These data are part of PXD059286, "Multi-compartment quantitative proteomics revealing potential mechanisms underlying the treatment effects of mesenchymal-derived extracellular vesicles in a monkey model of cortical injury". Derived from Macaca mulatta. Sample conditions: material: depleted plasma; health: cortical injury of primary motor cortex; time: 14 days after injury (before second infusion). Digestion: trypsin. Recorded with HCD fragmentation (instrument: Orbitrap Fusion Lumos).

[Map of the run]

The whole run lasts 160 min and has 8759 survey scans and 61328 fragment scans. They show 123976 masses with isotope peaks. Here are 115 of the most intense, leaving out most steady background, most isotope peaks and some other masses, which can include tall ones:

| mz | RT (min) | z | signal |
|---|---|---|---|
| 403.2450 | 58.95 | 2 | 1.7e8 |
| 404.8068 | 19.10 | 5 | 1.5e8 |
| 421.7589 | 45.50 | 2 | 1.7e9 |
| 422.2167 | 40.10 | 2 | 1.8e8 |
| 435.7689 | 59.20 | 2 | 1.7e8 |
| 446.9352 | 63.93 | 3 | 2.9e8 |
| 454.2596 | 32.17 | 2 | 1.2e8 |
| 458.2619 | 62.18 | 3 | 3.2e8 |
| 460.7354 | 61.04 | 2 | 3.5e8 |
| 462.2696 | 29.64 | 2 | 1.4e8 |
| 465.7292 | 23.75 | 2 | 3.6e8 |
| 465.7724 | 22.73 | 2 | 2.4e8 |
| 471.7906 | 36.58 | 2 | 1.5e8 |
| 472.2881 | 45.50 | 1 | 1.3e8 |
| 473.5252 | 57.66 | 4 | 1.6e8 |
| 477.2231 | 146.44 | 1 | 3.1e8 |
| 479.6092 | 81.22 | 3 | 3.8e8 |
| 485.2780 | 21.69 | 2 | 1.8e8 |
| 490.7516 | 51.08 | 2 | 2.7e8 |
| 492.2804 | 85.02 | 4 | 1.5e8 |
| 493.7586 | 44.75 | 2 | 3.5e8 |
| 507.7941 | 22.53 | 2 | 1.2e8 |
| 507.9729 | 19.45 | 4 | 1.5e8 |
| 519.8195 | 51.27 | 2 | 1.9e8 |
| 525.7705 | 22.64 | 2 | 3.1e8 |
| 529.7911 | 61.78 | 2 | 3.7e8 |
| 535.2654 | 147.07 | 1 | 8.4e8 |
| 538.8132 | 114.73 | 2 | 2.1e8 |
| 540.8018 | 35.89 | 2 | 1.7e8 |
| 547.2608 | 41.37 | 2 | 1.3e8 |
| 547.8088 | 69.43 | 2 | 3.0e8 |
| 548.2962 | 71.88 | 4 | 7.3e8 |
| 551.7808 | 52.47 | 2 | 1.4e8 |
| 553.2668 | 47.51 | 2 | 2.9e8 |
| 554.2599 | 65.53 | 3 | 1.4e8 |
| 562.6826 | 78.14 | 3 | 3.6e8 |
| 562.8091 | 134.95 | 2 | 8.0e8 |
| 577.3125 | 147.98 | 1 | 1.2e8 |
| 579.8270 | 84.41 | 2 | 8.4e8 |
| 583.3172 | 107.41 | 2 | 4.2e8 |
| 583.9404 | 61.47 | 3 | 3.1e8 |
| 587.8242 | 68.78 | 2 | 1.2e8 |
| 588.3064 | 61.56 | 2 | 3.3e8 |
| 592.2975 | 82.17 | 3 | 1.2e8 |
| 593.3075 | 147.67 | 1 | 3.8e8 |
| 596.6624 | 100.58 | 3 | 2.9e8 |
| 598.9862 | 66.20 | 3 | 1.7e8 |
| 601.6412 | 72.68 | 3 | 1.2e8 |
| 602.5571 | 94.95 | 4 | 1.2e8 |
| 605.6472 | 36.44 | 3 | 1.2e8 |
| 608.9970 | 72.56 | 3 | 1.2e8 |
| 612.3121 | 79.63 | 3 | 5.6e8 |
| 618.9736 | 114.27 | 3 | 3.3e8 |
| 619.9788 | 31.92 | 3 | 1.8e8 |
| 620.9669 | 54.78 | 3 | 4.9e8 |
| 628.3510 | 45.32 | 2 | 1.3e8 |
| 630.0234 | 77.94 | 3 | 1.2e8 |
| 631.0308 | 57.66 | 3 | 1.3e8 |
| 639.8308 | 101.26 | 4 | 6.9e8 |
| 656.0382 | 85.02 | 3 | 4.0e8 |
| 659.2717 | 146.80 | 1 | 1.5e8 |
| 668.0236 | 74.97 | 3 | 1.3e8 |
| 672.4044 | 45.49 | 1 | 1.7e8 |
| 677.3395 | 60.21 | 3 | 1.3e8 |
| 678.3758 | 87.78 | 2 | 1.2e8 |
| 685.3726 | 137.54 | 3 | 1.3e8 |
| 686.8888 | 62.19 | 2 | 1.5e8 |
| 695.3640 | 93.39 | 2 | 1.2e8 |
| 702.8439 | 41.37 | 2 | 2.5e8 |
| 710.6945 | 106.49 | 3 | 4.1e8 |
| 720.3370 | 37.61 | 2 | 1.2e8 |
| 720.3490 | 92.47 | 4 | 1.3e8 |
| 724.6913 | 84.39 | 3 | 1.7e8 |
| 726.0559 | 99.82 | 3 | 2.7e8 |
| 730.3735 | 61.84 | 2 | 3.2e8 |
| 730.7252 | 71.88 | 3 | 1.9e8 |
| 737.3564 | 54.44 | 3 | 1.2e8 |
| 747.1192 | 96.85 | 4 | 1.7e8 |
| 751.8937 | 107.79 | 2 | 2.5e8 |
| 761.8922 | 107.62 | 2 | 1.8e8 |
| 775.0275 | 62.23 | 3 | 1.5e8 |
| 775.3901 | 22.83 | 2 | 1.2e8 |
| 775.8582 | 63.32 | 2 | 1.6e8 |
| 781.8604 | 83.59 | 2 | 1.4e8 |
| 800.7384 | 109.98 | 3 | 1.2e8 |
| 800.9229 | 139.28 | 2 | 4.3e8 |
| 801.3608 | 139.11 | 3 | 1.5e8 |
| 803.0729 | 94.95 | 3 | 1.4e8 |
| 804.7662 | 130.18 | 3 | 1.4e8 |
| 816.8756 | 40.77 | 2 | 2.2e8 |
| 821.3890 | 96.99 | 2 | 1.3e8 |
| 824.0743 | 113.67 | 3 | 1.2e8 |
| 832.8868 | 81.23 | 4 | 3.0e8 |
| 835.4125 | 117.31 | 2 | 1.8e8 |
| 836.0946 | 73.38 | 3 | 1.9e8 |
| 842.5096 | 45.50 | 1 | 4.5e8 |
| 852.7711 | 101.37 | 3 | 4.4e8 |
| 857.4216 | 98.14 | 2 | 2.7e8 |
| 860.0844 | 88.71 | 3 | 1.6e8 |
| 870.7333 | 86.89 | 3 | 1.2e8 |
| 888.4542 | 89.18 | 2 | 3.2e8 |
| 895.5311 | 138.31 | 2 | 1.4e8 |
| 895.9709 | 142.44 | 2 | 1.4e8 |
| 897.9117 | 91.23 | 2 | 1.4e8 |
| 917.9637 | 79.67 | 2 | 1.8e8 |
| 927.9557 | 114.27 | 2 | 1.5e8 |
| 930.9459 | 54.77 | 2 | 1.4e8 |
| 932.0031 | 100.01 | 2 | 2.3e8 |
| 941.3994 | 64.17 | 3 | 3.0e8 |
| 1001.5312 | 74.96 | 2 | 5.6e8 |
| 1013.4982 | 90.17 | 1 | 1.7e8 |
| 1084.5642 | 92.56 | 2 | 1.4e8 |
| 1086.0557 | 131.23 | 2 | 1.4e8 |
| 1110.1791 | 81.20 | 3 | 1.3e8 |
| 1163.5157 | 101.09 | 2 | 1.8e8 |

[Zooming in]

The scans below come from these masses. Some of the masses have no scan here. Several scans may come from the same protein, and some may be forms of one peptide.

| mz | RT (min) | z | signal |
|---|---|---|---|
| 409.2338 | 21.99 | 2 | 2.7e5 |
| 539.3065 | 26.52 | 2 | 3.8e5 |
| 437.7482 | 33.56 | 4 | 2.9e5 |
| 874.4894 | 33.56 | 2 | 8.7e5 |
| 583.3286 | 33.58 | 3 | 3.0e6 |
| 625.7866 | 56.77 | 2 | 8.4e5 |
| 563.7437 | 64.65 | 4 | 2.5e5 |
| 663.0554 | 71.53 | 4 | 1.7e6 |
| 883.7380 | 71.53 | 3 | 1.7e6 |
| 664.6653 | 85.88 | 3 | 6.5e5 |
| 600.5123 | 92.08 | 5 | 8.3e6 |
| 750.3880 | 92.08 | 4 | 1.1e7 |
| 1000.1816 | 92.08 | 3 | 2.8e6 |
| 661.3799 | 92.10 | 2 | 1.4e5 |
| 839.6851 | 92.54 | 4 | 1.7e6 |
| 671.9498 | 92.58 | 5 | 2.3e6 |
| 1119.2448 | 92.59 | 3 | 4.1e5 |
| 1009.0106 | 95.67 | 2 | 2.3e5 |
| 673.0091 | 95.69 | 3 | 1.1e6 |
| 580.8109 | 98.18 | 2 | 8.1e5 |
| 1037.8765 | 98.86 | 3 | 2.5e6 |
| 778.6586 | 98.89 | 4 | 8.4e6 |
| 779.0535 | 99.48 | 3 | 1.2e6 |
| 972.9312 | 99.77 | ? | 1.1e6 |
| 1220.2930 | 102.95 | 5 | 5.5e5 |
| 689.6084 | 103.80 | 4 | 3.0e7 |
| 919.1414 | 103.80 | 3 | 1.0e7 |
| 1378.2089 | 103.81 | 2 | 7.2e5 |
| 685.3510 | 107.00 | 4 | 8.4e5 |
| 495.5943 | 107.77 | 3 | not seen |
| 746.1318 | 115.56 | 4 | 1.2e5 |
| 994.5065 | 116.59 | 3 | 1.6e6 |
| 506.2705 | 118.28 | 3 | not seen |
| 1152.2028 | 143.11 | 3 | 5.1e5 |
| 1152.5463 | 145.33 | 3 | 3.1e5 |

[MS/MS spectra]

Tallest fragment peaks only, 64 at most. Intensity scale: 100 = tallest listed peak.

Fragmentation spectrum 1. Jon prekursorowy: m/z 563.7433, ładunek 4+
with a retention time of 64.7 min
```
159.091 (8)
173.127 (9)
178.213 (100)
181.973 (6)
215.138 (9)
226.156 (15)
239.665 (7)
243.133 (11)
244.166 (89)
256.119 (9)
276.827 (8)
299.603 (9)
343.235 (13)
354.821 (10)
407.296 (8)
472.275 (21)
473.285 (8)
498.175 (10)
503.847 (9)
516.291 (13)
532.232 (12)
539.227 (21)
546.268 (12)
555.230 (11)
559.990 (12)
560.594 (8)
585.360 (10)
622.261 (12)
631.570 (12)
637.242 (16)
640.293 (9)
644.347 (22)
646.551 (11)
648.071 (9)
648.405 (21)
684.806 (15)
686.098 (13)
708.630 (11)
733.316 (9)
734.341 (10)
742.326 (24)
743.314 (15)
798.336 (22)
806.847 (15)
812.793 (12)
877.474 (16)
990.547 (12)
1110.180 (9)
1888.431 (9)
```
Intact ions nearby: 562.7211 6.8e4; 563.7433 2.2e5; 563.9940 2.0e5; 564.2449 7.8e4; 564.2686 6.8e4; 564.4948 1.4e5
Peptide candidates: {"KC(+57.02)SYTEDAQC(+57.02)IDGTIEVPK + a calcium ion in place of two protons (+37.947 Da) (site open)": "40%"}
Protein: Beta-2-glycoprotein 1 (EGK_08894, G7NJA8), if the peptide is right
Fragment matches:
244.17 → y2
742.33 → y13²⁺
798.34 → y14-NH3²⁺
539.23 → b4
472.28 → y4
226.16 → y2-H2O
684.81 → y12²⁺
806.85 → y14²⁺
343.24 → y3
622.26 → b5-H2O
585.36 → y5
733.32 → y13-H2O²⁺
640.29 → y11-H2O²⁺

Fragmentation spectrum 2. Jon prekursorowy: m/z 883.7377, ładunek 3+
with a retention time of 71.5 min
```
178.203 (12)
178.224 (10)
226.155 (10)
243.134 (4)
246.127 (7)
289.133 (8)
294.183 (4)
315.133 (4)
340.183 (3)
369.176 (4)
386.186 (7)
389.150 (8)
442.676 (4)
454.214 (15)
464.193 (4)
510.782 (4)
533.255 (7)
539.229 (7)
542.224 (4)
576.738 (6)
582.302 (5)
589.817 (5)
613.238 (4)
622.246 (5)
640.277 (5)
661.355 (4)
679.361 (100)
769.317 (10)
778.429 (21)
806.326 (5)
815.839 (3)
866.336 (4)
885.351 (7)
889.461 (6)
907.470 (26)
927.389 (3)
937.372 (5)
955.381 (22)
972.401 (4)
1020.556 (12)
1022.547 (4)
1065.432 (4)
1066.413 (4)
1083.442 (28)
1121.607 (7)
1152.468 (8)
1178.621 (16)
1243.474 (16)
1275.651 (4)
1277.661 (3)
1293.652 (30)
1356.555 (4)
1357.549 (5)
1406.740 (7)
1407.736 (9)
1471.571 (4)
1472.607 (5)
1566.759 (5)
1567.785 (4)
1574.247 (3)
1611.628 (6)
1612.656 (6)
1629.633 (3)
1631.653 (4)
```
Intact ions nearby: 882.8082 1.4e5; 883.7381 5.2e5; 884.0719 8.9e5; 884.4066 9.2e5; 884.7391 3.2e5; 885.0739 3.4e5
Peptide candidates: {"KC(+57.02)SYTEDAQC(+57.02)IDGTIEVPKC(+57.02)FK": "99%"}
Protein: Beta-2-glycoprotein 1 (EGK_08894, G7NJA8)
Fragment matches:
679.36 → y5
1293.65 → y11
1083.44 → b9
907.47 → y7
955.38 → b8
778.43 → y6
1243.47 → b10
1178.62 → y10
454.21 → y3
1020.56 → y8
769.32 → b6
226.16 → internal-PK
1407.74 → y12 13C
289.13 → b2
389.15 → internal-C(+57.02)ID
539.23 → b4
533.26 → internal-PKC(+57.02)F
386.19 → internal-PKC(+57.02)
1121.61 → y9
1406.74 → y12
889.46 → y7-H2O
1611.63 → b14-H2O
640.28 → b5
1566.76 → y13
622.25 → b10²⁺
589.82 → y10²⁺
1357.55 → b11 13C
806.33 → b14-H2O²⁺
937.37 → b8-H2O
582.30 → y4
1471.57 → b12
542.22 → b9²⁺
1356.56 → b11
294.18 → y2
1275.65 → y11-H2O
442.68 → b7²⁺
243.13 → internal-IE
866.34 → b7-H2O
1065.43 → b9-H2O
510.78 → y8²⁺
315.13 → internal-DAQ
1066.41 → b9-NH3
613.24 → b10-H2O²⁺
340.18 → y5²⁺
927.39 → b16-H2O²⁺

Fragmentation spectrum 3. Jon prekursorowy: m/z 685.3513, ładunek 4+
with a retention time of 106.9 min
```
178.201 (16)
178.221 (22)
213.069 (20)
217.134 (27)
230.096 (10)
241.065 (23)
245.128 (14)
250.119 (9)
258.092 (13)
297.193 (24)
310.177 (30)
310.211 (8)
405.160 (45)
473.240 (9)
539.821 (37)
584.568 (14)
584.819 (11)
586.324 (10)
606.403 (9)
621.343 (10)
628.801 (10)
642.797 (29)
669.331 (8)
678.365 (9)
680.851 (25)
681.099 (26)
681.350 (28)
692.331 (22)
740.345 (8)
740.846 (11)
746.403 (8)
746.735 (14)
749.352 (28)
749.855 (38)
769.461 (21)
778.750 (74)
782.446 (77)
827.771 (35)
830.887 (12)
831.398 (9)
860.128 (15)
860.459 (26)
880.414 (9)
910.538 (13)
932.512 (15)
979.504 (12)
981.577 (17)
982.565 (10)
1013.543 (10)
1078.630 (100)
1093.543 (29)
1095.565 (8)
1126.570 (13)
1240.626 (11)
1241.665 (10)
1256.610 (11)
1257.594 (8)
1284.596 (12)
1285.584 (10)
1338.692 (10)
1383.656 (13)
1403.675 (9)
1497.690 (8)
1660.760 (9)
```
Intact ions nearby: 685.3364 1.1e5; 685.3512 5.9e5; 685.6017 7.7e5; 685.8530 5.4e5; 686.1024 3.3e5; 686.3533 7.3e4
Peptide candidates: {"C(+57.02)PFPLRPDN(-17.03)GFVNYPAKPVLYYK": "65%"}
Protein: Beta-2-glycoprotein 1 (EGK_08894, G7NJA8), if the peptide is right
Fragment matches:
1078.63 → y9
782.45 → y6
778.75 → y20³⁺
405.16 → b3
749.86 → b13²⁺ 13C
539.82 → y9²⁺
827.77 → y21³⁺
310.18 → y2
642.80 → b11²⁺
681.35 → prec-NH3⁴⁺ 13C
749.35 → b13²⁺
217.13 → internal-PF-CO
681.10 → prec-NH3⁴⁺
860.46 → y22³⁺ 13C
680.85 → prec-H2O⁴⁺
297.19 → internal-PAK
692.33 → b12²⁺
981.58 → y8
860.13 → y22³⁺
245.13 → internal-PF
746.74 → y19³⁺ 13C
910.54 → y7
1383.66 → b12
258.09 → b2
1284.60 → b11
830.89 → b14²⁺
740.85 → b13-NH3²⁺
230.10 → a2
586.32 → y4
1660.76 → b14
473.24 → y3
606.40 → internal-PAKPVL
678.37 → y11²⁺
740.35 → b13-H2O²⁺
1497.69 → b13
746.40 → y19³⁺
310.21 → internal-PVL

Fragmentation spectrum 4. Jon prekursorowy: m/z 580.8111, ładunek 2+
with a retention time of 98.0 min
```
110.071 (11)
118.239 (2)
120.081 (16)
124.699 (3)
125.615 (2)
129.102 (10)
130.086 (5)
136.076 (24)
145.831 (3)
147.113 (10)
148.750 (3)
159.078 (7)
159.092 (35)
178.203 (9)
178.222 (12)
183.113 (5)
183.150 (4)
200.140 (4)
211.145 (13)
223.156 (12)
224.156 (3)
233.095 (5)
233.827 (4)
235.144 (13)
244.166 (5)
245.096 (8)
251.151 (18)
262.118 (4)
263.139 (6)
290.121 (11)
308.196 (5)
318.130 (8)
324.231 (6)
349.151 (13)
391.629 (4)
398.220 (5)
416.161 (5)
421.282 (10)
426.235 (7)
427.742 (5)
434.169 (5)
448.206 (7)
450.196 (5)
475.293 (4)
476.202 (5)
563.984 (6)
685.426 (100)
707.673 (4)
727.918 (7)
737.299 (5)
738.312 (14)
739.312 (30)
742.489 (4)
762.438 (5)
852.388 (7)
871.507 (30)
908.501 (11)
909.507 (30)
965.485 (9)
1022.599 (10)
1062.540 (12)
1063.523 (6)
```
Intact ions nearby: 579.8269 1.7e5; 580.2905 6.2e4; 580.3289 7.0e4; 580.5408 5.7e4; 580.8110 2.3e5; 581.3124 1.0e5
Peptide candidates: {"TGMWPINTLK": "98%"}
Protein: Beta-2-glycoprotein 1 (EGK_08894, G7NJA8)
Fragment matches:
685.43 → y6
159.09 → immonium W
871.51 → y7
290.12 → b3
147.11 → y1
129.10 → y1-H2O
426.24 → internal-PINT
159.08 → b2
448.21 → a4
427.74 → y7-NH3²⁺
130.09 → y1-NH3
476.20 → b4
475.29 → y4
262.12 → a3

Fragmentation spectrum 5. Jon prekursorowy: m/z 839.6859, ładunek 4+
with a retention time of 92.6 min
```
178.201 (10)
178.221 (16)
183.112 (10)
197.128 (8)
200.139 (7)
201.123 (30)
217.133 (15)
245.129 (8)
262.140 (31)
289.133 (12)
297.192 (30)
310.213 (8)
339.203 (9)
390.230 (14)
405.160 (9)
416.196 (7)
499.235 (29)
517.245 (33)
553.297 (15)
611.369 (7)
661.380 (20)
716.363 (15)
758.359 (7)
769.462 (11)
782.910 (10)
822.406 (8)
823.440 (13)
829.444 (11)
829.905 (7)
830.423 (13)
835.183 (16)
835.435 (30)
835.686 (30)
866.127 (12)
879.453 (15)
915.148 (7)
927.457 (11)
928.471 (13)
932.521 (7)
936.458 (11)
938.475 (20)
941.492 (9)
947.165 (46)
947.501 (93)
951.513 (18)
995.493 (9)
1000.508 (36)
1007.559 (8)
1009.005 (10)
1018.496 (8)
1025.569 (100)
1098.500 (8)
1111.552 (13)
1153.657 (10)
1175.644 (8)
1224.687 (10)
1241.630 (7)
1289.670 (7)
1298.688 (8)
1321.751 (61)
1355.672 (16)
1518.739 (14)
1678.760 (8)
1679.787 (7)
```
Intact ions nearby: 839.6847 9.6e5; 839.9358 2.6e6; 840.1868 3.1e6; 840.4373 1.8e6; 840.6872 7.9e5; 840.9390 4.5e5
Peptide candidates: {"EVKC(+57.02)PFPLRPDN(+0.98)GFVNYPAKPVLYYKDK": "90%"}
Protein: Beta-2-glycoprotein 1 (EGK_08894, G7NJA8)
Fragment matches:
1025.57 → y8
947.50 → y24³⁺ 13C
1321.75 → y11
947.17 → y24³⁺
1000.51 → y25³⁺
517.25 → b4
262.14 → y2
835.44 → prec-NH3⁴⁺
201.12 → a2
835.69 → prec-NH3⁴⁺ 13C
297.19 → internal-PAK
499.24 → b4-H2O
661.38 → y11²⁺
951.51 → y16²⁺
835.18 → prec-H2O⁴⁺
716.36 → y5
553.30 → y4
217.13 → internal-PF-CO
390.23 → y3
289.13 → internal-KC(+57.02)
936.46 → b16²⁺
829.44 → y6
927.46 → b16-H2O²⁺
1224.69 → y10
1153.66 → y9
339.20 → b3-H2O
405.16 → internal-C(+57.02)PF
310.21 → internal-PVL
245.13 → internal-PF
1007.56 → y8-H2O
197.13 → internal-PV
611.37 → internal-PFPLR
1289.67 → y22-NH3²⁺
200.14 → internal-AK
829.91 → b14²⁺

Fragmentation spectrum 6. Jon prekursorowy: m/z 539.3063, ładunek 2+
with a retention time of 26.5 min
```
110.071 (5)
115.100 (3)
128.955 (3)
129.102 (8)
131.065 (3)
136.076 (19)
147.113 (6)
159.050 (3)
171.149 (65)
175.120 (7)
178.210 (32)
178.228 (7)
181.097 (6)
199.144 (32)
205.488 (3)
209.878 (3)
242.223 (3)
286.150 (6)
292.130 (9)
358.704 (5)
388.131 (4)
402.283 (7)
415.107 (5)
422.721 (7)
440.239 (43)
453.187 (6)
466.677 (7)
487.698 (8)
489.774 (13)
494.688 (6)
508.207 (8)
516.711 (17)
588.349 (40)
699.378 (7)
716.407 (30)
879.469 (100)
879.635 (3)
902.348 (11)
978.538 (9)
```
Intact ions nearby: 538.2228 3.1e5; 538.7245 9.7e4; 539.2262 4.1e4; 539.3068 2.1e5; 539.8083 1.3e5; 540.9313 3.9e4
Peptide candidates: {"VVYQGERVK": "99%"}
Protein: Beta-2-glycoprotein 1 (EGK_08894, G7NJA8)
Fragment matches:
879.47 → y7
171.15 → a2
440.24 → y7²⁺
588.35 → y5
199.14 → b2
716.41 → y6
136.08 → immonium Y
489.77 → y8²⁺
978.54 → y8
292.13 → internal-YQ
129.10 → y1-H2O
699.38 → y6-NH3
402.28 → y3
286.15 → internal-ER
147.11 → y1
358.70 → y6²⁺

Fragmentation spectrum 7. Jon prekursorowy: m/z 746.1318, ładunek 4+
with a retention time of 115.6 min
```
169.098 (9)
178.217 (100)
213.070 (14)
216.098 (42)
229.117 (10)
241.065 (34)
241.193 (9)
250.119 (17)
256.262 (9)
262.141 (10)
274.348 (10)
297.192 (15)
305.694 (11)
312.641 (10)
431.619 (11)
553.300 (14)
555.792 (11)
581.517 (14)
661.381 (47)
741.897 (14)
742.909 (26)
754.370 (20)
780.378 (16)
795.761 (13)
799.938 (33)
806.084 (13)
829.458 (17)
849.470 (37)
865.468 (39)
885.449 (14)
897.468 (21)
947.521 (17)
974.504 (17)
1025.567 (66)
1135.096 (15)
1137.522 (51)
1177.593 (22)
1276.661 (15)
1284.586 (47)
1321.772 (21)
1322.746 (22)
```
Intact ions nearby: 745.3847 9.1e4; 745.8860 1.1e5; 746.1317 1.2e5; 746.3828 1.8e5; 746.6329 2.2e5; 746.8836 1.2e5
Against scan 5, this peptide measures about 374.22 Da lighter. Shared peaks include that scan's y2, y4, y6, y8, y11 and y11²⁺.
Peptide candidates: {"C(+39.99)PFPLRPDNGFVNYPAKPVLYYKDK": "75%"}
Protein: Beta-2-glycoprotein 1 (EGK_08894, G7NJA8), if the peptide is right
Fragment matches:
1025.57 → y8
1137.52 → b10
661.38 → y11²⁺
1284.59 → b11
865.47 → y22³⁺
849.47 → y14²⁺
241.07 → b2
799.94 → y13²⁺
742.91 → y12²⁺
1321.77 → y11
754.37 → b6
829.46 → y6
297.19 → internal-PAK
213.07 → a2
553.30 → y4
262.14 → y2
169.10 → internal-PA

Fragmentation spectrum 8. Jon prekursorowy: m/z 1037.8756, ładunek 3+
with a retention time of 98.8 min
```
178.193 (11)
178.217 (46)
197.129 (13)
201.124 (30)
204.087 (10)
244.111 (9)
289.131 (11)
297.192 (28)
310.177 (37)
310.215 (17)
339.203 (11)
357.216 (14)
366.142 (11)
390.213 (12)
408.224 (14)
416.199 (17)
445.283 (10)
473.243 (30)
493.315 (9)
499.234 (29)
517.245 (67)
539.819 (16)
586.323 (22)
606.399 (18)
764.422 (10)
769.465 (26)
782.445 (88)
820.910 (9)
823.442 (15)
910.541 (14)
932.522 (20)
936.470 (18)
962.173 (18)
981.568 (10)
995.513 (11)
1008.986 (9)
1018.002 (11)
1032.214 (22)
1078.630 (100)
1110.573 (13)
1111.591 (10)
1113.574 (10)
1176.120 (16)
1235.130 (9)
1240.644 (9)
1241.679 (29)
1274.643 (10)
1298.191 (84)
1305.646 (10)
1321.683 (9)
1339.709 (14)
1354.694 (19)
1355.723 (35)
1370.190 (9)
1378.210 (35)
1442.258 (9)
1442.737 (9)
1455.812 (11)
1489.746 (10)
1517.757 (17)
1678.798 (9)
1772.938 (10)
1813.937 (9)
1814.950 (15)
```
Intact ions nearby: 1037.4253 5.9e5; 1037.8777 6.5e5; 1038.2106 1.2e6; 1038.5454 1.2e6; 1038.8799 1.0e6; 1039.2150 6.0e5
Peptide candidates: {"EVKC(+57.02)PFPLRPDNGFVNYPAKPVLYYK": "99%"}
Protein: Beta-2-glycoprotein 1 (EGK_08894, G7NJA8)
Fragment matches:
1078.63 → y9
782.45 → y6
1298.19 → y22²⁺
517.25 → b4
310.18 → y2
1355.72 → y11
1378.21 → y23²⁺
473.24 → y3
201.12 → a2
499.23 → b4-H2O
1241.68 → y10
297.19 → internal-PAK
586.32 → y4
1032.21 → prec-NH3³⁺
606.40 → internal-PAKPVL
310.22 → internal-PVL
1176.12 → y20²⁺
539.82 → y9²⁺
910.54 → y7
357.22 → b3
197.13 → internal-PV
1110.57 → b9-NH3
289.13 → internal-KC(+57.02)
339.20 → b3-H2O
981.57 → y8
1772.94 → y15
493.32 → internal-PAKPV
1008.99 → b17-NH3²⁺
1321.68 → b11-H2O
1442.26 → y24²⁺

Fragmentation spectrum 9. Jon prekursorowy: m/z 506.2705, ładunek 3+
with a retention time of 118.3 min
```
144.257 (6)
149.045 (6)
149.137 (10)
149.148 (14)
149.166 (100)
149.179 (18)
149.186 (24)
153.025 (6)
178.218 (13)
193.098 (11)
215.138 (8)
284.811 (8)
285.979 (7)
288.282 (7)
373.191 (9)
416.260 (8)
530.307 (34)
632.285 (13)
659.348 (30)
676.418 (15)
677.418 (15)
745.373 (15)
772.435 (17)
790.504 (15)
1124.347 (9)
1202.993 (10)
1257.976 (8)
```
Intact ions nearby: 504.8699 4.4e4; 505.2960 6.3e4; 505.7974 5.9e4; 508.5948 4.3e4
Peptide candidates: {"VC(+57.02)PFAGILENGAVR(+14.02)": "35%"}
Protein: Beta-2-glycoprotein 1 (EGK_08894, G7NJA8), if the peptide is right
Fragment matches:
530.31 → y5
659.35 → y6
772.44 → y7
745.37 → b7
632.29 → b6
373.19 → internal-PFAG
416.26 → y4

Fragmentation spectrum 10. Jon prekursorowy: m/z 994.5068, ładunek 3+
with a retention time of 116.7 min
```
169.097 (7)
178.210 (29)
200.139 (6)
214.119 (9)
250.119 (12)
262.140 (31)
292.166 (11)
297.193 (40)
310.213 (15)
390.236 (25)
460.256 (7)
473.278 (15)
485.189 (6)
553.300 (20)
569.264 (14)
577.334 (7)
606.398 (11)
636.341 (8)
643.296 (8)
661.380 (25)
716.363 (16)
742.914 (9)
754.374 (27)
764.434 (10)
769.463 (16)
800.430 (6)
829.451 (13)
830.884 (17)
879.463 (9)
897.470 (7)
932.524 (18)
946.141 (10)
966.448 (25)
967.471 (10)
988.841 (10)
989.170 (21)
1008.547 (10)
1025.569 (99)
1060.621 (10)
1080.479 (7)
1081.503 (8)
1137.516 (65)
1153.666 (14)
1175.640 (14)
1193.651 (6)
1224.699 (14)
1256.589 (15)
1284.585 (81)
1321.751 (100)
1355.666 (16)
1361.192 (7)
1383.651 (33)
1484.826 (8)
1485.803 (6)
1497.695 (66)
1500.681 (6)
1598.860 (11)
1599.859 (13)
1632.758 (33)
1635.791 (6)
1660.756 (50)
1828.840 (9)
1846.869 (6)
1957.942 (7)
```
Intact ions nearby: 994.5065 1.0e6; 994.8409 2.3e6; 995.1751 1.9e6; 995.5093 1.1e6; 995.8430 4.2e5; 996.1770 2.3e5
Relative to scan 5, the neutral mass is about 374.22 Da lighter. Shared peaks include scan 5's y4, y5, y6, y8, y9, y10, y11 and y11²⁺.
Peptide candidates: {"C(+39.99)PFPLRPDNGFVNYPAKPVLYYKDK": "70%"}
Protein: Beta-2-glycoprotein 1 (EGK_08894, G7NJA8), if the peptide is right
Fragment matches:
1321.75 → y11
1025.57 → y8
1284.59 → b11
1497.70 → b13
1137.52 → b10
1660.76 → b14
297.19 → internal-PAK
1383.65 → b12
1632.76 → a14
262.14 → y2
754.37 → b6
390.24 → y3
966.45 → b8
661.38 → y11²⁺
989.17 → prec-NH3³⁺ 13C
553.30 → y4
830.88 → b14²⁺
1355.67 → a12
716.36 → y5
310.21 → internal-PVL
473.28 → internal-PVLY
1256.59 → a11
1153.67 → y9
1224.70 → y10
569.26 → b10²⁺
829.45 → y6
1599.86 → y13 13C
606.40 → internal-PAKPVL
292.17 → internal-YK
1598.86 → y13
1008.55 → y17²⁺
988.84 → prec-NH3³⁺
764.43 → internal-PVLYYK
214.12 → internal-VN
1828.84 → b16
742.91 → y12²⁺
636.34 → internal-PVLYY
1484.83 → y12
169.10 → internal-PA
460.26 → internal-YPAK
577.33 → y9²⁺
485.19 → b4
200.14 → internal-AK

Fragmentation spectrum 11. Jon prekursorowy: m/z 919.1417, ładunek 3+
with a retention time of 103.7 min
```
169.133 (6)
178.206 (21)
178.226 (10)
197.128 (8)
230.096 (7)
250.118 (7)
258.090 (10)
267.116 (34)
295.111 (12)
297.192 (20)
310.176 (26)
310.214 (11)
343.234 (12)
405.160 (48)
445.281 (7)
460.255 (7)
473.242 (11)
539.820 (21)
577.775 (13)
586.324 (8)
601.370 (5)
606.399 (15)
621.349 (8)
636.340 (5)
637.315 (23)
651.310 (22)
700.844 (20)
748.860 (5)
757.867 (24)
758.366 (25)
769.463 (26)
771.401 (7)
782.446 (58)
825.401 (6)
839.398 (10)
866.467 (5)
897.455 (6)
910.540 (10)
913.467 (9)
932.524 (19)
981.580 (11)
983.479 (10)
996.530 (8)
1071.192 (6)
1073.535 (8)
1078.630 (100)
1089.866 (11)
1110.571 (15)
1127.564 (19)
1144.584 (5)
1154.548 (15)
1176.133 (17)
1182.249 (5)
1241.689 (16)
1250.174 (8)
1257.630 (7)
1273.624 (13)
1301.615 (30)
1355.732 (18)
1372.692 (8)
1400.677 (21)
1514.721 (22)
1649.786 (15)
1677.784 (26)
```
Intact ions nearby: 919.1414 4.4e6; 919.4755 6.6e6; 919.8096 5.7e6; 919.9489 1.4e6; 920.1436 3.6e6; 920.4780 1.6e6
Relative to scan 8, the neutral mass is about 356.20 Da lighter. The peaks in common include scan 8's y6, y7, y8, y9, y9²⁺, y10, y11 and y20²⁺.
Peptide candidates: {"C(+57.02)PFPLRPDNGFVNYPAKPVLYYK": "98%"}
Protein: Beta-2-glycoprotein 1 (EGK_08894, G7NJA8)
Fragment matches:
1078.63 → y9
782.45 → y6
405.16 → b3
1301.62 → b11
310.18 → y2
1677.78 → b14
758.37 → b13²⁺ 13C
757.87 → b13²⁺
1514.72 → b13
651.31 → b11²⁺
539.82 → y9²⁺
1400.68 → b12
297.19 → internal-PAK
700.84 → b12²⁺
1355.73 → y11
1176.13 → y20²⁺
1241.69 → y10
1154.55 → b10
1649.79 → a14
606.40 → internal-PAKPVL
1273.62 → a11
577.78 → b10²⁺
310.21 → internal-PVL
473.24 → y3
981.58 → y8
983.48 → b8
910.54 → y7
258.09 → b2
839.40 → b14²⁺
913.47 → prec-NH3³⁺
621.35 → y10²⁺
197.13 → internal-PV
586.32 → y4
1372.69 → a12
771.40 → b6
230.10 → a2
460.26 → internal-YPAK
169.13 → internal-PV-CO
748.86 → b13-H2O²⁺
636.34 → internal-PVLYY

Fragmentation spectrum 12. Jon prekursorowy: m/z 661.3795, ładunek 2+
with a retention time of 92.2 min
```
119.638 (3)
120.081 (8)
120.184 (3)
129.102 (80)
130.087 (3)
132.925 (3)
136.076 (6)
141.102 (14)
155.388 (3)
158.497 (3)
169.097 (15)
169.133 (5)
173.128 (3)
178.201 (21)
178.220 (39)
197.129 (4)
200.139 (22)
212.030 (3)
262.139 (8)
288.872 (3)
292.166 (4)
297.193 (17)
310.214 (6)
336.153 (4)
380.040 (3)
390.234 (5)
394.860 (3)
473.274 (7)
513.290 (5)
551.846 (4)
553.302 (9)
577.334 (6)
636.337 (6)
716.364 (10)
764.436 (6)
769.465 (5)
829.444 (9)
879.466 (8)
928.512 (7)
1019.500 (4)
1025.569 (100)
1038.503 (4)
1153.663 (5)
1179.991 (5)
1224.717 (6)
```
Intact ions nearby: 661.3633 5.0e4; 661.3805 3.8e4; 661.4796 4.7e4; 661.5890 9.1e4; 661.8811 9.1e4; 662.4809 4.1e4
Against scan 5, this peptide measures about 2033.97 Da lighter. Recurring here: scan 5's y2, y3, y4, y5, y6, y8 and y9.
Peptide candidates: {"PAKPVLYYKDK": "99%"}
Protein: Beta-2-glycoprotein 1 (EGK_08894, G7NJA8)
Fragment matches:
1025.57 → y8
129.10 → y1-H2O
200.14 → internal-AK
297.19 → b3
169.10 → b2
141.10 → a2
716.36 → y5
553.30 → y4
829.44 → y6
262.14 → y2
473.27 → internal-PVLY
928.51 → y7
136.08 → immonium Y
764.44 → internal-PVLYYK
310.21 → internal-PVL
577.33 → y9²⁺
1224.72 → y10
636.34 → internal-PVLYY
513.29 → y8²⁺
169.13 → internal-PV-CO
769.47 → b7
390.23 → y3
1153.66 → y9
292.17 → internal-YK
197.13 → internal-PV
130.09 → y1-NH3

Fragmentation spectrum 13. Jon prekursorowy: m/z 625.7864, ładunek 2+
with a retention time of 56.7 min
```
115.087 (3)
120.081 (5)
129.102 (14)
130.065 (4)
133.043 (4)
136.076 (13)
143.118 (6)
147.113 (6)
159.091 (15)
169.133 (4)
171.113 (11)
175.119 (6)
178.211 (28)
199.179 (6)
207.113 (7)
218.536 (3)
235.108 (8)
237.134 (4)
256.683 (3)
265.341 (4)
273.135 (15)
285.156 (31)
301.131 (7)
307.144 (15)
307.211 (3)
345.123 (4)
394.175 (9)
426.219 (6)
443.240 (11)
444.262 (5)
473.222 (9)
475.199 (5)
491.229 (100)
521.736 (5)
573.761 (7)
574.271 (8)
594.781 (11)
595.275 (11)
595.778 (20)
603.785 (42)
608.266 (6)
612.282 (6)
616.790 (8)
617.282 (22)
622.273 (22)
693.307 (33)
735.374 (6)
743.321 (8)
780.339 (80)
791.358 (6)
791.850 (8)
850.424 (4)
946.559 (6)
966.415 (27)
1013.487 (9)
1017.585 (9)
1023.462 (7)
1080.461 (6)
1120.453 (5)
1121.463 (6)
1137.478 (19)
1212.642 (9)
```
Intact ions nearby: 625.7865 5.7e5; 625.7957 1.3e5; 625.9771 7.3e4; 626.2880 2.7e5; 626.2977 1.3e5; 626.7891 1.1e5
Peptide candidates: {"LGNWSAMPSC(+57.02)K": "99%"}
Protein: Beta-2-glycoprotein 1 (EGK_08894, G7NJA8)
Fragment matches:
491.23 → y4
780.34 → y7
693.31 → y6
285.16 → b3
966.42 → y8
622.27 → y5
1137.48 → y10
159.09 → immonium W
273.14 → internal-NW-CO
307.14 → y2
129.10 → y1-H2O
171.11 → b2
473.22 → y4-H2O
394.18 → y3
743.32 → b7-NH3
301.13 → internal-NW
1121.46 → y10-NH3 13C
1080.46 → y9
612.28 → b6-NH3
147.11 → y1
143.12 → a2
1120.45 → y10-NH3
475.20 → y8-NH3²⁺
345.12 → internal-PSC(+57.02)
133.04 → immonium C(cam)

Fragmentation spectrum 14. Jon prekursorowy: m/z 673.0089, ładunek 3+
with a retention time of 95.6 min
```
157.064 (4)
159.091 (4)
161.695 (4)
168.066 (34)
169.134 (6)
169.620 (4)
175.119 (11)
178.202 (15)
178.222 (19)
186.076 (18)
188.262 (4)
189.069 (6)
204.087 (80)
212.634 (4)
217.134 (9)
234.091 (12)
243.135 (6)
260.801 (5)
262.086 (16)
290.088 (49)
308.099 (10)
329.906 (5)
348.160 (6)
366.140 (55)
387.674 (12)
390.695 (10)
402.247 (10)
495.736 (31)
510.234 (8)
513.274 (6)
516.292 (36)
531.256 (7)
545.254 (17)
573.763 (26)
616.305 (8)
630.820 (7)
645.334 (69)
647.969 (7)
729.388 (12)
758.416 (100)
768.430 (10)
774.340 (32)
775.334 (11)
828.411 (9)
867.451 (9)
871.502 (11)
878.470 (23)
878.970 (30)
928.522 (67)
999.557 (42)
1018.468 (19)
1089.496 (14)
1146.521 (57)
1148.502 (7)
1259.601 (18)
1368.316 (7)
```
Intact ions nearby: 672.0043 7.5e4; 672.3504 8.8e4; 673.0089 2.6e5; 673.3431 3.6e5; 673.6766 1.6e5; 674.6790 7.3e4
Peptide candidates: {"C(+57.02)TPRVC(+57.02)PFAGILENGAVR": "99%"}
Protein: Beta-2-glycoprotein 1 (EGK_08894, G7NJA8)
Fragment matches:
758.42 → y7
645.33 → y6
928.52 → y9
1146.52 → b10
999.56 → y10
516.29 → y5
774.34 → b6
878.97 → y16²⁺ 13C
573.76 → b10²⁺
878.47 → y16²⁺
1018.47 → b8
1259.60 → b11
545.25 → b9²⁺
262.09 → b2
1089.50 → b9
387.67 → b6²⁺
234.09 → a2
175.12 → y1
871.50 → y8
402.25 → y4
243.14 → internal-LE

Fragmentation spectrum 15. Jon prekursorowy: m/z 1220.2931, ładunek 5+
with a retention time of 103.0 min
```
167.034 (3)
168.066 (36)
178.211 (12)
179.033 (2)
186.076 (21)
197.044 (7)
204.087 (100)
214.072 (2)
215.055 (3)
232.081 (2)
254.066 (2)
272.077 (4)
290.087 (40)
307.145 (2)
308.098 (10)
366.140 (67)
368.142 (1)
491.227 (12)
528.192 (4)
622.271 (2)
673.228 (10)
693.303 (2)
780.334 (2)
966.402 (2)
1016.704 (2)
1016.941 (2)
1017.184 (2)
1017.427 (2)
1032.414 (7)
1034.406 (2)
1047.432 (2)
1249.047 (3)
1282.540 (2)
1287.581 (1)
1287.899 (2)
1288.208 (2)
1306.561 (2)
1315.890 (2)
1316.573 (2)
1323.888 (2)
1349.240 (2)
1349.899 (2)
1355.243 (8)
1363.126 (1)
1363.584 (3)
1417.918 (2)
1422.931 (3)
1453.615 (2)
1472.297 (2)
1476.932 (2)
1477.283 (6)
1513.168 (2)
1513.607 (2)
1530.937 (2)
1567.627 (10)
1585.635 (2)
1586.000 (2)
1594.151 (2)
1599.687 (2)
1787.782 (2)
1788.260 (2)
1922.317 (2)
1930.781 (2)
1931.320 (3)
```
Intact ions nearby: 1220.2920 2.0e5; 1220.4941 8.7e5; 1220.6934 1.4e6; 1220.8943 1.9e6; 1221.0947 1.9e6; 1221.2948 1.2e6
Peptide candidates: {"DKATFGC(+57.02)HDGYSLDGPEEIEC(+57.02)TKLGN(+2236.76)WSAMPSC(+57.02)K": "90%"}
Protein: Beta-2-glycoprotein 1 (EGK_08894, G7NJA8)
Fragment matches:
204.09 → ox HexNAc
366.14 → ox HexHexNAc
290.09 → ox NeuGc-H2O
168.07 → ox HexNAc-2H2O
186.08 → ox HexNAc-H2O
491.23 → y4
1567.63 → b14
308.10 → ox NeuGc
1355.24 → Y1³⁺
1032.41 → b9
528.19 → ox Hex2HexNAc
1422.93 → Y2³⁺
780.33 → b7
622.27 → y5
966.40 → y8
307.15 → y2
693.30 → y6
1016.70 → Y1⁴⁺
1287.58 → Y0³⁺

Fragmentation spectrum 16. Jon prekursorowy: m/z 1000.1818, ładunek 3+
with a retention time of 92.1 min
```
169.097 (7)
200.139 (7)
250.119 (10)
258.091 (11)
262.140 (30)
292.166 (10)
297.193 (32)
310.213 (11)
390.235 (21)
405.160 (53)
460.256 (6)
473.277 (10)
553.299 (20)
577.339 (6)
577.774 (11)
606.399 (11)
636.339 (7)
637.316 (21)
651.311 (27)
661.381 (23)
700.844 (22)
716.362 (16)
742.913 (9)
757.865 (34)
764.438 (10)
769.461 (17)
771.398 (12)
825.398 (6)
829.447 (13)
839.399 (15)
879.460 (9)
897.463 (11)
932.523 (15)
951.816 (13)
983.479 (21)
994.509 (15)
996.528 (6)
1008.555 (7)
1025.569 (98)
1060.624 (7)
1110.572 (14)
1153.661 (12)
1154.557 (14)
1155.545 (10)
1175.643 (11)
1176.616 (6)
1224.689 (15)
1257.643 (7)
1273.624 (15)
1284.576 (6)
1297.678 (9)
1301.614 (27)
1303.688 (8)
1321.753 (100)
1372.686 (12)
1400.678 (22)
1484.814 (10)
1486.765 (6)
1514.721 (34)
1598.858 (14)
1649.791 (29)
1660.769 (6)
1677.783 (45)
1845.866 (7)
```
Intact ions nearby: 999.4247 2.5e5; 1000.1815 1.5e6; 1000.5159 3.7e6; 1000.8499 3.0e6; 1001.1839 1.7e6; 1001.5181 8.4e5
Against scan 11, the neutral mass is about 243.12 Da heavier. Shared peaks include that scan's b11, b11²⁺, b12, b12²⁺, b13, b13²⁺, b14 and b14²⁺. Shifted by that mass: scan 11's y2 to 553.30 (y4 here), y3 to 716.36 (y5 here), y4 to 829.45 (y6 here), y6 to 1025.57 (y8 here), y7 to 1153.66 (y9 here).
Peptide candidates: {"C(+57.02)PFPLRPDNGFVNYPAKPVLYYKDK": "99%"}
Protein: Beta-2-glycoprotein 1 (EGK_08894, G7NJA8)
Fragment matches:
1321.75 → y11
1025.57 → y8
405.16 → b3
1677.78 → b14
1514.72 → b13
757.87 → b13²⁺
297.19 → internal-PAK
262.14 → y2
1649.79 → a14
651.31 → b11²⁺
1301.61 → b11
661.38 → y11²⁺
700.84 → b12²⁺
1400.68 → b12
983.48 → b8
390.24 → y3
553.30 → y4
716.36 → y5
1224.69 → y10
994.51 → prec-NH3³⁺
839.40 → b14²⁺
1273.62 → a11
1598.86 → y13
829.45 → y6
1153.66 → y9
1372.69 → a12
771.40 → b6
577.77 → b10²⁺
606.40 → internal-PAKPVL
310.21 → internal-PVL
258.09 → b2
473.28 → internal-PVLY
1484.81 → y12
292.17 → internal-YK
764.44 → internal-PVLYYK
742.91 → y12²⁺
169.10 → internal-PA
636.34 → internal-PVLYY
1845.87 → b16
200.14 → internal-AK
577.34 → y9²⁺
1660.77 → b14-NH3
460.26 → internal-YPAK
1284.58 → b11-NH3

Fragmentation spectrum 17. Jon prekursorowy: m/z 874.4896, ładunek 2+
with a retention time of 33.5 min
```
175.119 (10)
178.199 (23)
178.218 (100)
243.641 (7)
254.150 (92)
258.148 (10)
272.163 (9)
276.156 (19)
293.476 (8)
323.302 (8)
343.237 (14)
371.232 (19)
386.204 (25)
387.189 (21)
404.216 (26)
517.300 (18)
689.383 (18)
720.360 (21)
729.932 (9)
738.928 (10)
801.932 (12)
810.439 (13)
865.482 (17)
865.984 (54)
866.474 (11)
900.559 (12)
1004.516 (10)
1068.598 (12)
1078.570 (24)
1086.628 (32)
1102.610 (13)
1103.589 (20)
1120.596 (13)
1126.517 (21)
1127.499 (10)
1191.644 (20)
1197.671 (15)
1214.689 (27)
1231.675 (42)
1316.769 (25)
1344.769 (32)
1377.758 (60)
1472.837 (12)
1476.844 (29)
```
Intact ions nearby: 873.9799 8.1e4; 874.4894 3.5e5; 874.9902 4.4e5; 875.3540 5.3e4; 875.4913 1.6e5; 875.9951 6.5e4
Peptide candidates: {"ATVVYQGERVKIQEK": "99%"}
Protein: Beta-2-glycoprotein 1 (EGK_08894, G7NJA8)
Fragment matches:
254.15 → b3-H2O
1377.76 → y11
865.98 → prec-NH3²⁺
1231.68 → b11
1086.63 → y9
1344.77 → b12
1476.84 → y12
1214.69 → y10
404.22 → y3
386.20 → y3-H2O
1316.77 → a12
387.19 → y3-NH3
1103.59 → b10
371.23 → b4
276.16 → y2
517.30 → y4
689.38 → y11²⁺
865.48 → prec-H2O²⁺
1197.67 → y10-NH3
343.24 → a4
1472.84 → b13
900.56 → y7
258.15 → y2-H2O
1004.52 → b9
272.16 → b3

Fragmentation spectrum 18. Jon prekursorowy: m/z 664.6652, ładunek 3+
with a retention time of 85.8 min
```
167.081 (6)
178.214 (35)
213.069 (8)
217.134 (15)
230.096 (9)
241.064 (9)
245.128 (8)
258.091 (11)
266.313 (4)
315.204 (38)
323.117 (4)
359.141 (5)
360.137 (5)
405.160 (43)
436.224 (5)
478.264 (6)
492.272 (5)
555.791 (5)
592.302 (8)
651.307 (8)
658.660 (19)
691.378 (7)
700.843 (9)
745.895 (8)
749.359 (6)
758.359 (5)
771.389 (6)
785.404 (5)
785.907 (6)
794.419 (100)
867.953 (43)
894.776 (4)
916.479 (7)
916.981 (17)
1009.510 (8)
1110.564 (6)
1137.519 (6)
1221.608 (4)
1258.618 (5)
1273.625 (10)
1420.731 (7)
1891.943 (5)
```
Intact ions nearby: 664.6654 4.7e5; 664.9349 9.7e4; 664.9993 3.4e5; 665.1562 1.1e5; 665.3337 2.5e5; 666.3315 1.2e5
Relative to scan 11, this peptide measures about 763.43 Da lighter. Shared peaks include that scan's b2, b3, b6, b11²⁺ and b12²⁺. Shifted by that mass, divided by the ion's charge: scan 11's y9 to 315.20 (y3 here), y10 to 478.26 (y4 here), y11 to 592.30 (y5 here), y20²⁺ to 794.42 (y14²⁺ here).
Peptide candidates: {"C(+57.02)PFPLRPDNGFVNYPAK": "99%"}
Protein: Beta-2-glycoprotein 1 (EGK_08894, G7NJA8)
Fragment matches:
794.42 → y14²⁺
867.95 → y15²⁺
405.16 → b3
315.20 → y3
658.66 → prec-H2O³⁺
217.13 → internal-PF-CO
258.09 → b2
230.10 → a2
700.84 → b12²⁺
745.90 → y13²⁺
651.31 → b11²⁺
592.30 → y5
1009.51 → y9
245.13 → internal-PF
916.48 → y16²⁺
691.38 → y6
785.91 → y14-NH3²⁺
749.36 → b13-NH3²⁺
771.39 → b6
1137.52 → b10-NH3
478.26 → y4
785.40 → y14-H2O²⁺

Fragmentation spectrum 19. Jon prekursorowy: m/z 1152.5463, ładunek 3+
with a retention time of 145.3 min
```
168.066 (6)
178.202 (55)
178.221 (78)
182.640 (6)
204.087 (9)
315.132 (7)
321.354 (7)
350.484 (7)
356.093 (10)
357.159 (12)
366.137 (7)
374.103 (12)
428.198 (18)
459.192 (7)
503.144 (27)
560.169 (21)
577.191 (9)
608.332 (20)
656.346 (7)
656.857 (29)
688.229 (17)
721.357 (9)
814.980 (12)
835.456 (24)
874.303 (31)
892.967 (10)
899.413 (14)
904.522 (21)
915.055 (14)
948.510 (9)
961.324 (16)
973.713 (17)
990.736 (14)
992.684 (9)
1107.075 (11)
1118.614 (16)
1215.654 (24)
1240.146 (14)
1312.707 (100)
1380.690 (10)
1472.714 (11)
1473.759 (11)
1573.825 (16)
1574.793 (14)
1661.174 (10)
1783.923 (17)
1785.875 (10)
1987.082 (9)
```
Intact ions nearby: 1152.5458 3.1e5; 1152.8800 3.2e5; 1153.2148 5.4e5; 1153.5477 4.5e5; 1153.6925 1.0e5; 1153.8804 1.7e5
Peptide candidates: {"C(+57.02)TEEGQWSPGIPVC(+57.02)APITC(+57.02)PPPSVPMFATLR": "60%"}
Protein: Beta-2-glycoprotein 1 (EGK_08894, G7NJA8), if the peptide is right
Fragment matches:
1312.71 → y12
874.30 → b7-NH3
656.86 → y12²⁺
1215.65 → y11
835.46 → y7
608.33 → y11²⁺
428.20 → internal-PVC(+57.02)A
1783.92 → y16
688.23 → b6-NH3
357.16 → internal-PVC(+57.02)
577.19 → b5
315.13 → internal-EGQ

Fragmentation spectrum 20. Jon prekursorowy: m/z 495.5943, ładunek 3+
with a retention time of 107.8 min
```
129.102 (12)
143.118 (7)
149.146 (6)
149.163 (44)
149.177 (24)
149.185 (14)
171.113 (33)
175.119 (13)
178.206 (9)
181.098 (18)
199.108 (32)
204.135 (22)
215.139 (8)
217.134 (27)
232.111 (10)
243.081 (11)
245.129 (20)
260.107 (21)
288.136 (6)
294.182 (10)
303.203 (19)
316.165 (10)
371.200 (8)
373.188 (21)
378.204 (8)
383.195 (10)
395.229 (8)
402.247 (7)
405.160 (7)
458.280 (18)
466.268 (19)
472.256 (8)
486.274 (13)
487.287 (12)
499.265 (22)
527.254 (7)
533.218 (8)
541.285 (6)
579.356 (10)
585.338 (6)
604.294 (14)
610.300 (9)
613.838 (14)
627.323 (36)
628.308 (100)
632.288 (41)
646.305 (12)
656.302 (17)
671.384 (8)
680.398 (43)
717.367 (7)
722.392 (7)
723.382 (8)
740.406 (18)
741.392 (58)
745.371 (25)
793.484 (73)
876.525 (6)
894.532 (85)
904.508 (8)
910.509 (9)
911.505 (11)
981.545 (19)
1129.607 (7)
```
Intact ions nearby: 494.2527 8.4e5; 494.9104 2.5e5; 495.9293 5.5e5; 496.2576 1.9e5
Peptide candidates: {"VC(+57.02)PFAGILE(-18.01)NGAVR": "90%"}
Protein: Beta-2-glycoprotein 1 (EGK_08894, G7NJA8)
Fragment matches:
632.29 → b6
627.32 → y6
745.37 → b7
499.27 → y5-NH3
373.19 → internal-PFAG
260.11 → b2
981.55 → y10
740.41 → y7
604.29 → a6
175.12 → y1
486.27 → internal-PFAGI
911.51 → y9 13C
316.17 → internal-PFA
232.11 → a2
610.30 → y6-NH3
910.51 → y9
395.23 → internal-GILE(-18.01)
723.38 → y7-NH3
402.25 → y4
405.16 → internal-C(+57.02)PF
722.39 → y7-H2O

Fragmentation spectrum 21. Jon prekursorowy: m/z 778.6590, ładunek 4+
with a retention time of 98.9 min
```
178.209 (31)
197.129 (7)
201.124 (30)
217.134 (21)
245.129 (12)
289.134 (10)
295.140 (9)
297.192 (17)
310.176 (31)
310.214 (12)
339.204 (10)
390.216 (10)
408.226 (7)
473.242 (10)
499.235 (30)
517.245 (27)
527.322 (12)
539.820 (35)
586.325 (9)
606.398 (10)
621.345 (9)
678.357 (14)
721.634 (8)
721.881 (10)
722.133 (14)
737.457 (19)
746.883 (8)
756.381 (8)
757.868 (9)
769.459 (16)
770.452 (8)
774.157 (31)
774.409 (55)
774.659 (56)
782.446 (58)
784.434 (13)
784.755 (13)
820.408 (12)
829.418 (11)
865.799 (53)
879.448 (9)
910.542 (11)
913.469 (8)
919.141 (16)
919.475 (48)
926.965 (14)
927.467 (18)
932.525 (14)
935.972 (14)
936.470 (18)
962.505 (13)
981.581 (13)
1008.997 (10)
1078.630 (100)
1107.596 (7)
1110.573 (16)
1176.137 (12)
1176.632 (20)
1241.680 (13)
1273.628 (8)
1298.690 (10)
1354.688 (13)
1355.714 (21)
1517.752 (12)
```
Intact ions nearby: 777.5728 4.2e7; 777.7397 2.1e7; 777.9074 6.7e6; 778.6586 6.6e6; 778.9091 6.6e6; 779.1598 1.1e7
Same neutral mass as scan 8, at another charge and at about the same time. Shared peaks include scan 8's y4, y6, y7, y8, y9, y9²⁺, y10 and y20²⁺.
Peptide candidates: {"EVKC(+57.02)PFPLRPDNGFVNYPAKPVLYYK": "99%"}
Protein: Beta-2-glycoprotein 1 (EGK_08894, G7NJA8)
Fragment matches:
1078.63 → y9
782.45 → y6
774.66 → prec-NH3⁴⁺ 13C
774.41 → prec-NH3⁴⁺
865.80 → y22³⁺
919.48 → y23³⁺ 13C
539.82 → y9²⁺
774.16 → prec-H2O⁴⁺
310.18 → y2
201.12 → a2
499.24 → b4-H2O
517.25 → b4
217.13 → internal-PF-CO
1176.63 → y20²⁺ 13C
927.47 → b16-NH3²⁺
936.47 → b16²⁺ 13C
297.19 → internal-PAK
919.14 → y23³⁺
1110.57 → b9-NH3
926.97 → b16-H2O²⁺
935.97 → b16²⁺
722.13 → y24⁴⁺ 13C2
981.58 → y8
1241.68 → y10
784.43 → y20³⁺
820.41 → b14-H2O²⁺
245.13 → internal-PF
1176.14 → y20²⁺
310.21 → internal-PVL
910.54 → y7
829.42 → b14²⁺
289.13 → internal-KC(+57.02)
1009.00 → b17-NH3²⁺
339.20 → b3-H2O
473.24 → y3
721.88 → y24⁴⁺ 13C
606.40 → internal-PAKPVL
586.33 → y4
621.35 → y10²⁺
721.63 → y24⁴⁺
746.88 → b13-H2O²⁺
197.13 → internal-PV

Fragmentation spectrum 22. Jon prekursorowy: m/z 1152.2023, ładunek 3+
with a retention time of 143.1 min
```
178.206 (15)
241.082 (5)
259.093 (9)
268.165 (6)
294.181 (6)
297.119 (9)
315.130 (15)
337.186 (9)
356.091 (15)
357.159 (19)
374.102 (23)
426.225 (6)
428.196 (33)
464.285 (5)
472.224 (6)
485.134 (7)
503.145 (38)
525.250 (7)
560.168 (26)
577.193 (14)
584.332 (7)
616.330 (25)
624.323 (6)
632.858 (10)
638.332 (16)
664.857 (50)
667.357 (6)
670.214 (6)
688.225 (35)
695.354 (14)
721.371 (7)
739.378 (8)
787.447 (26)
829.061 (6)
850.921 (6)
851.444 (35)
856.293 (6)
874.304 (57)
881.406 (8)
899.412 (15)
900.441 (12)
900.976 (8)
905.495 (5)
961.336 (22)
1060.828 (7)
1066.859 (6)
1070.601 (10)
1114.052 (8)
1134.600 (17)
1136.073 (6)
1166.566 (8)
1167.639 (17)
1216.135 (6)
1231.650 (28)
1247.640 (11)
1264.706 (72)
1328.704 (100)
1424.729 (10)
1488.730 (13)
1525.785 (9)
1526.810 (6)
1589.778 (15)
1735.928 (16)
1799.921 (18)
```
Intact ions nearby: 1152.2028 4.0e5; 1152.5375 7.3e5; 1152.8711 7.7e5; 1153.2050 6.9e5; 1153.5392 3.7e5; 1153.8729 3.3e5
Peptide candidates: {"C(+39.99)TEEGQWSPGIPVC(+57.02)APITC(+57.02)PPPSVPM(+15.99)FATLR": "35%"}
Protein: Beta-2-glycoprotein 1 (EGK_08894, G7NJA8), if the peptide is right
Fragment matches:
1328.70 → y12
1264.71 → y12-CH4SO
874.30 → b7
664.86 → y12²⁺
503.15 → b4
688.23 → b6
851.44 → y7
428.20 → internal-WSPG
1231.65 → y11
560.17 → b5
787.45 → y7-CH4SO
616.33 → y11²⁺
374.10 → b3
961.34 → b8
357.16 → internal-PVC(+57.02)
1799.92 → y16
1134.60 → y10
638.33 → internal-PVC(+57.02)API
1735.93 → y16-CH4SO
1589.78 → y14
356.09 → b3-H2O
315.13 → internal-EGQ
1488.73 → y13
1247.64 → y23²⁺
1070.60 → y10-CH4SO
632.86 → y12-CH4SO²⁺
1424.73 → y13-CH4SO
259.09 → internal-EE
1525.79 → y14-CH4SO
297.12 → internal-EGQ-H2O
1114.05 → y20²⁺
584.33 → y11-CH4SO²⁺
525.25 → internal-PVC(+57.02)AP
485.13 → b4-H2O
472.22 → internal-PITC(+57.02)
670.21 → b6-H2O
268.17 → internal-PGI
426.23 → y7²⁺
856.29 → b7-H2O
464.29 → internal-PGIPV
241.08 → internal-EE-H2O

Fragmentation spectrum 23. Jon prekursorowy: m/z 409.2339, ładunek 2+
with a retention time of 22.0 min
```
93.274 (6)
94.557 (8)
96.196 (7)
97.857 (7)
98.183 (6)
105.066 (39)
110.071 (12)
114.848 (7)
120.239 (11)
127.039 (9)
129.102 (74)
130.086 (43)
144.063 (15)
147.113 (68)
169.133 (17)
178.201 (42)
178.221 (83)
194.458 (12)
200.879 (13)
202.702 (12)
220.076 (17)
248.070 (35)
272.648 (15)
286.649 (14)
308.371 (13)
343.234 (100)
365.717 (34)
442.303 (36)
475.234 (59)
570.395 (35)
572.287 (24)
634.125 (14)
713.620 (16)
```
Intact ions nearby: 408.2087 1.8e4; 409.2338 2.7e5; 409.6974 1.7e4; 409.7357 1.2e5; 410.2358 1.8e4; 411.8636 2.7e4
Peptide candidates: {"SC(+57.02)KVPVK": "99%"}
Protein: Beta-2-glycoprotein 1 (EGK_08894, G7NJA8)
Fragment matches:
343.23 → y3
129.10 → y1-H2O
147.11 → y1
475.23 → b4
130.09 → y1-NH3
442.30 → y4
570.40 → y5
248.07 → b2
365.72 → y6²⁺
572.29 → b5
220.08 → a2
286.65 → b5²⁺

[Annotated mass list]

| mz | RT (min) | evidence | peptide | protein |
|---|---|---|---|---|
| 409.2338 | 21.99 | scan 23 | SC(+57.02)KVPVK | Beta-2-glycoprotein 1 (G7NJA8) |
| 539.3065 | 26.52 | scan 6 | VVYQGERVK | Beta-2-glycoprotein 1 (G7NJA8) |
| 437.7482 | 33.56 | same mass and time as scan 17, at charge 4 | ATVVYQGERVKIQEK | Beta-2-glycoprotein 1 (G7NJA8) |
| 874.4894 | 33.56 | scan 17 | ATVVYQGERVKIQEK | Beta-2-glycoprotein 1 (G7NJA8) |
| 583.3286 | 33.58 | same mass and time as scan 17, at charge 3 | ATVVYQGERVKIQEK | Beta-2-glycoprotein 1 (G7NJA8) |
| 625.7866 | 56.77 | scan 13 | LGNWSAMPSC(+57.02)K | Beta-2-glycoprotein 1 (G7NJA8) |
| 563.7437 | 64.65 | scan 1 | KC(+57.02)SYTEDAQC(+57.02)IDGTIEVPK + a calcium ion in place of two protons (+37.947 Da) (site open) (only a guess) | Beta-2-glycoprotein 1 (G7NJA8), if the peptide is right |
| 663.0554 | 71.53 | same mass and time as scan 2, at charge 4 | KC(+57.02)SYTEDAQC(+57.02)IDGTIEVPKC(+57.02)FK | Beta-2-glycoprotein 1 (G7NJA8) |
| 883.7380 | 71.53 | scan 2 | KC(+57.02)SYTEDAQC(+57.02)IDGTIEVPKC(+57.02)FK | Beta-2-glycoprotein 1 (G7NJA8) |
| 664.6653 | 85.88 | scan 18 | C(+57.02)PFPLRPDNGFVNYPAK | Beta-2-glycoprotein 1 (G7NJA8) |
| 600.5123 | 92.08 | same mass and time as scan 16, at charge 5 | C(+57.02)PFPLRPDNGFVNYPAKPVLYYKDK | Beta-2-glycoprotein 1 (G7NJA8) |
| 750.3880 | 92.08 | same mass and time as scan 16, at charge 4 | C(+57.02)PFPLRPDNGFVNYPAKPVLYYKDK | Beta-2-glycoprotein 1 (G7NJA8) |
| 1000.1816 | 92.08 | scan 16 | C(+57.02)PFPLRPDNGFVNYPAKPVLYYKDK | Beta-2-glycoprotein 1 (G7NJA8) |
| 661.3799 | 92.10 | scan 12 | PAKPVLYYKDK | Beta-2-glycoprotein 1 (G7NJA8) |
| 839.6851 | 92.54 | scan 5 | EVKC(+57.02)PFPLRPDN(+0.98)GFVNYPAKPVLYYKDK | Beta-2-glycoprotein 1 (G7NJA8) |
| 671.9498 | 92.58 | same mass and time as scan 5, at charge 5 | EVKC(+57.02)PFPLRPDN(+0.98)GFVNYPAKPVLYYKDK | Beta-2-glycoprotein 1 (G7NJA8) |
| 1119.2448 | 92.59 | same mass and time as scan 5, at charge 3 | EVKC(+57.02)PFPLRPDN(+0.98)GFVNYPAKPVLYYKDK | Beta-2-glycoprotein 1 (G7NJA8) |
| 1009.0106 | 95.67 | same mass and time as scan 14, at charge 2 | C(+57.02)TPRVC(+57.02)PFAGILENGAVR | Beta-2-glycoprotein 1 (G7NJA8) |
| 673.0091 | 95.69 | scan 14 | C(+57.02)TPRVC(+57.02)PFAGILENGAVR | Beta-2-glycoprotein 1 (G7NJA8) |
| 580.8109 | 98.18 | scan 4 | TGMWPINTLK | Beta-2-glycoprotein 1 (G7NJA8) |
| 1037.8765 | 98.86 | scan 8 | EVKC(+57.02)PFPLRPDNGFVNYPAKPVLYYK | Beta-2-glycoprotein 1 (G7NJA8) |
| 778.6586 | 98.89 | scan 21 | EVKC(+57.02)PFPLRPDNGFVNYPAKPVLYYK | Beta-2-glycoprotein 1 (G7NJA8) |
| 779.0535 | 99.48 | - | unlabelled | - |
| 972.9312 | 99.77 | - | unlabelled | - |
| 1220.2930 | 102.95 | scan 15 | DKATFGC(+57.02)HDGYSLDGPEEIEC(+57.02)TKLGN(+2236.76)WSAMPSC(+57.02)K | Beta-2-glycoprotein 1 (G7NJA8) |
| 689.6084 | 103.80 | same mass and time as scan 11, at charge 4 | C(+57.02)PFPLRPDNGFVNYPAKPVLYYK | Beta-2-glycoprotein 1 (G7NJA8) |
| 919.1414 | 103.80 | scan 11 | C(+57.02)PFPLRPDNGFVNYPAKPVLYYK | Beta-2-glycoprotein 1 (G7NJA8) |
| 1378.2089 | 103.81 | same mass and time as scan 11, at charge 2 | C(+57.02)PFPLRPDNGFVNYPAKPVLYYK | Beta-2-glycoprotein 1 (G7NJA8) |
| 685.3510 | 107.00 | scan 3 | C(+57.02)PFPLRPDN(-17.03)GFVNYPAKPVLYYK (uncertain) | Beta-2-glycoprotein 1 (G7NJA8), if the peptide is right |
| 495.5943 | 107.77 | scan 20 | VC(+57.02)PFAGILE(-18.01)NGAVR | Beta-2-glycoprotein 1 (G7NJA8) |
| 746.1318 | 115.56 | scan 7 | C(+39.99)PFPLRPDNGFVNYPAKPVLYYKDK (uncertain) | Beta-2-glycoprotein 1 (G7NJA8), if the peptide is right |
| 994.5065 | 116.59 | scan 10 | C(+39.99)PFPLRPDNGFVNYPAKPVLYYKDK (uncertain) | Beta-2-glycoprotein 1 (G7NJA8), if the peptide is right |
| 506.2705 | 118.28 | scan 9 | VC(+57.02)PFAGILENGAVR(+14.02) (only a guess) | Beta-2-glycoprotein 1 (G7NJA8), if the peptide is right |
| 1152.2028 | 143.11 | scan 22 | C(+39.99)TEEGQWSPGIPVC(+57.02)APITC(+57.02)PPPSVPM(+15.99)FATLR (only a guess) | Beta-2-glycoprotein 1 (G7NJA8), if the peptide is right |
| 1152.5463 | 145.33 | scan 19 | C(+57.02)TEEGQWSPGIPVC(+57.02)APITC(+57.02)PPPSVPMFATLR (uncertain) | Beta-2-glycoprotein 1 (G7NJA8), if the peptide is right |

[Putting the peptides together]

- Scans 2, 4, 5, 6, 8, 11, 12, 13, 14, 15, 16, 17, 18, 20, 21 and 23: 15 peptides of Beta-2-glycoprotein 1 (EGK_08894, G7NJA8). These scans cover residues 69-96, 202-261, 263-269, 271-285 and 306-327 of its 345 residues. Scans 1, 3, 7, 9, 10, 19 and 22 may belong here too.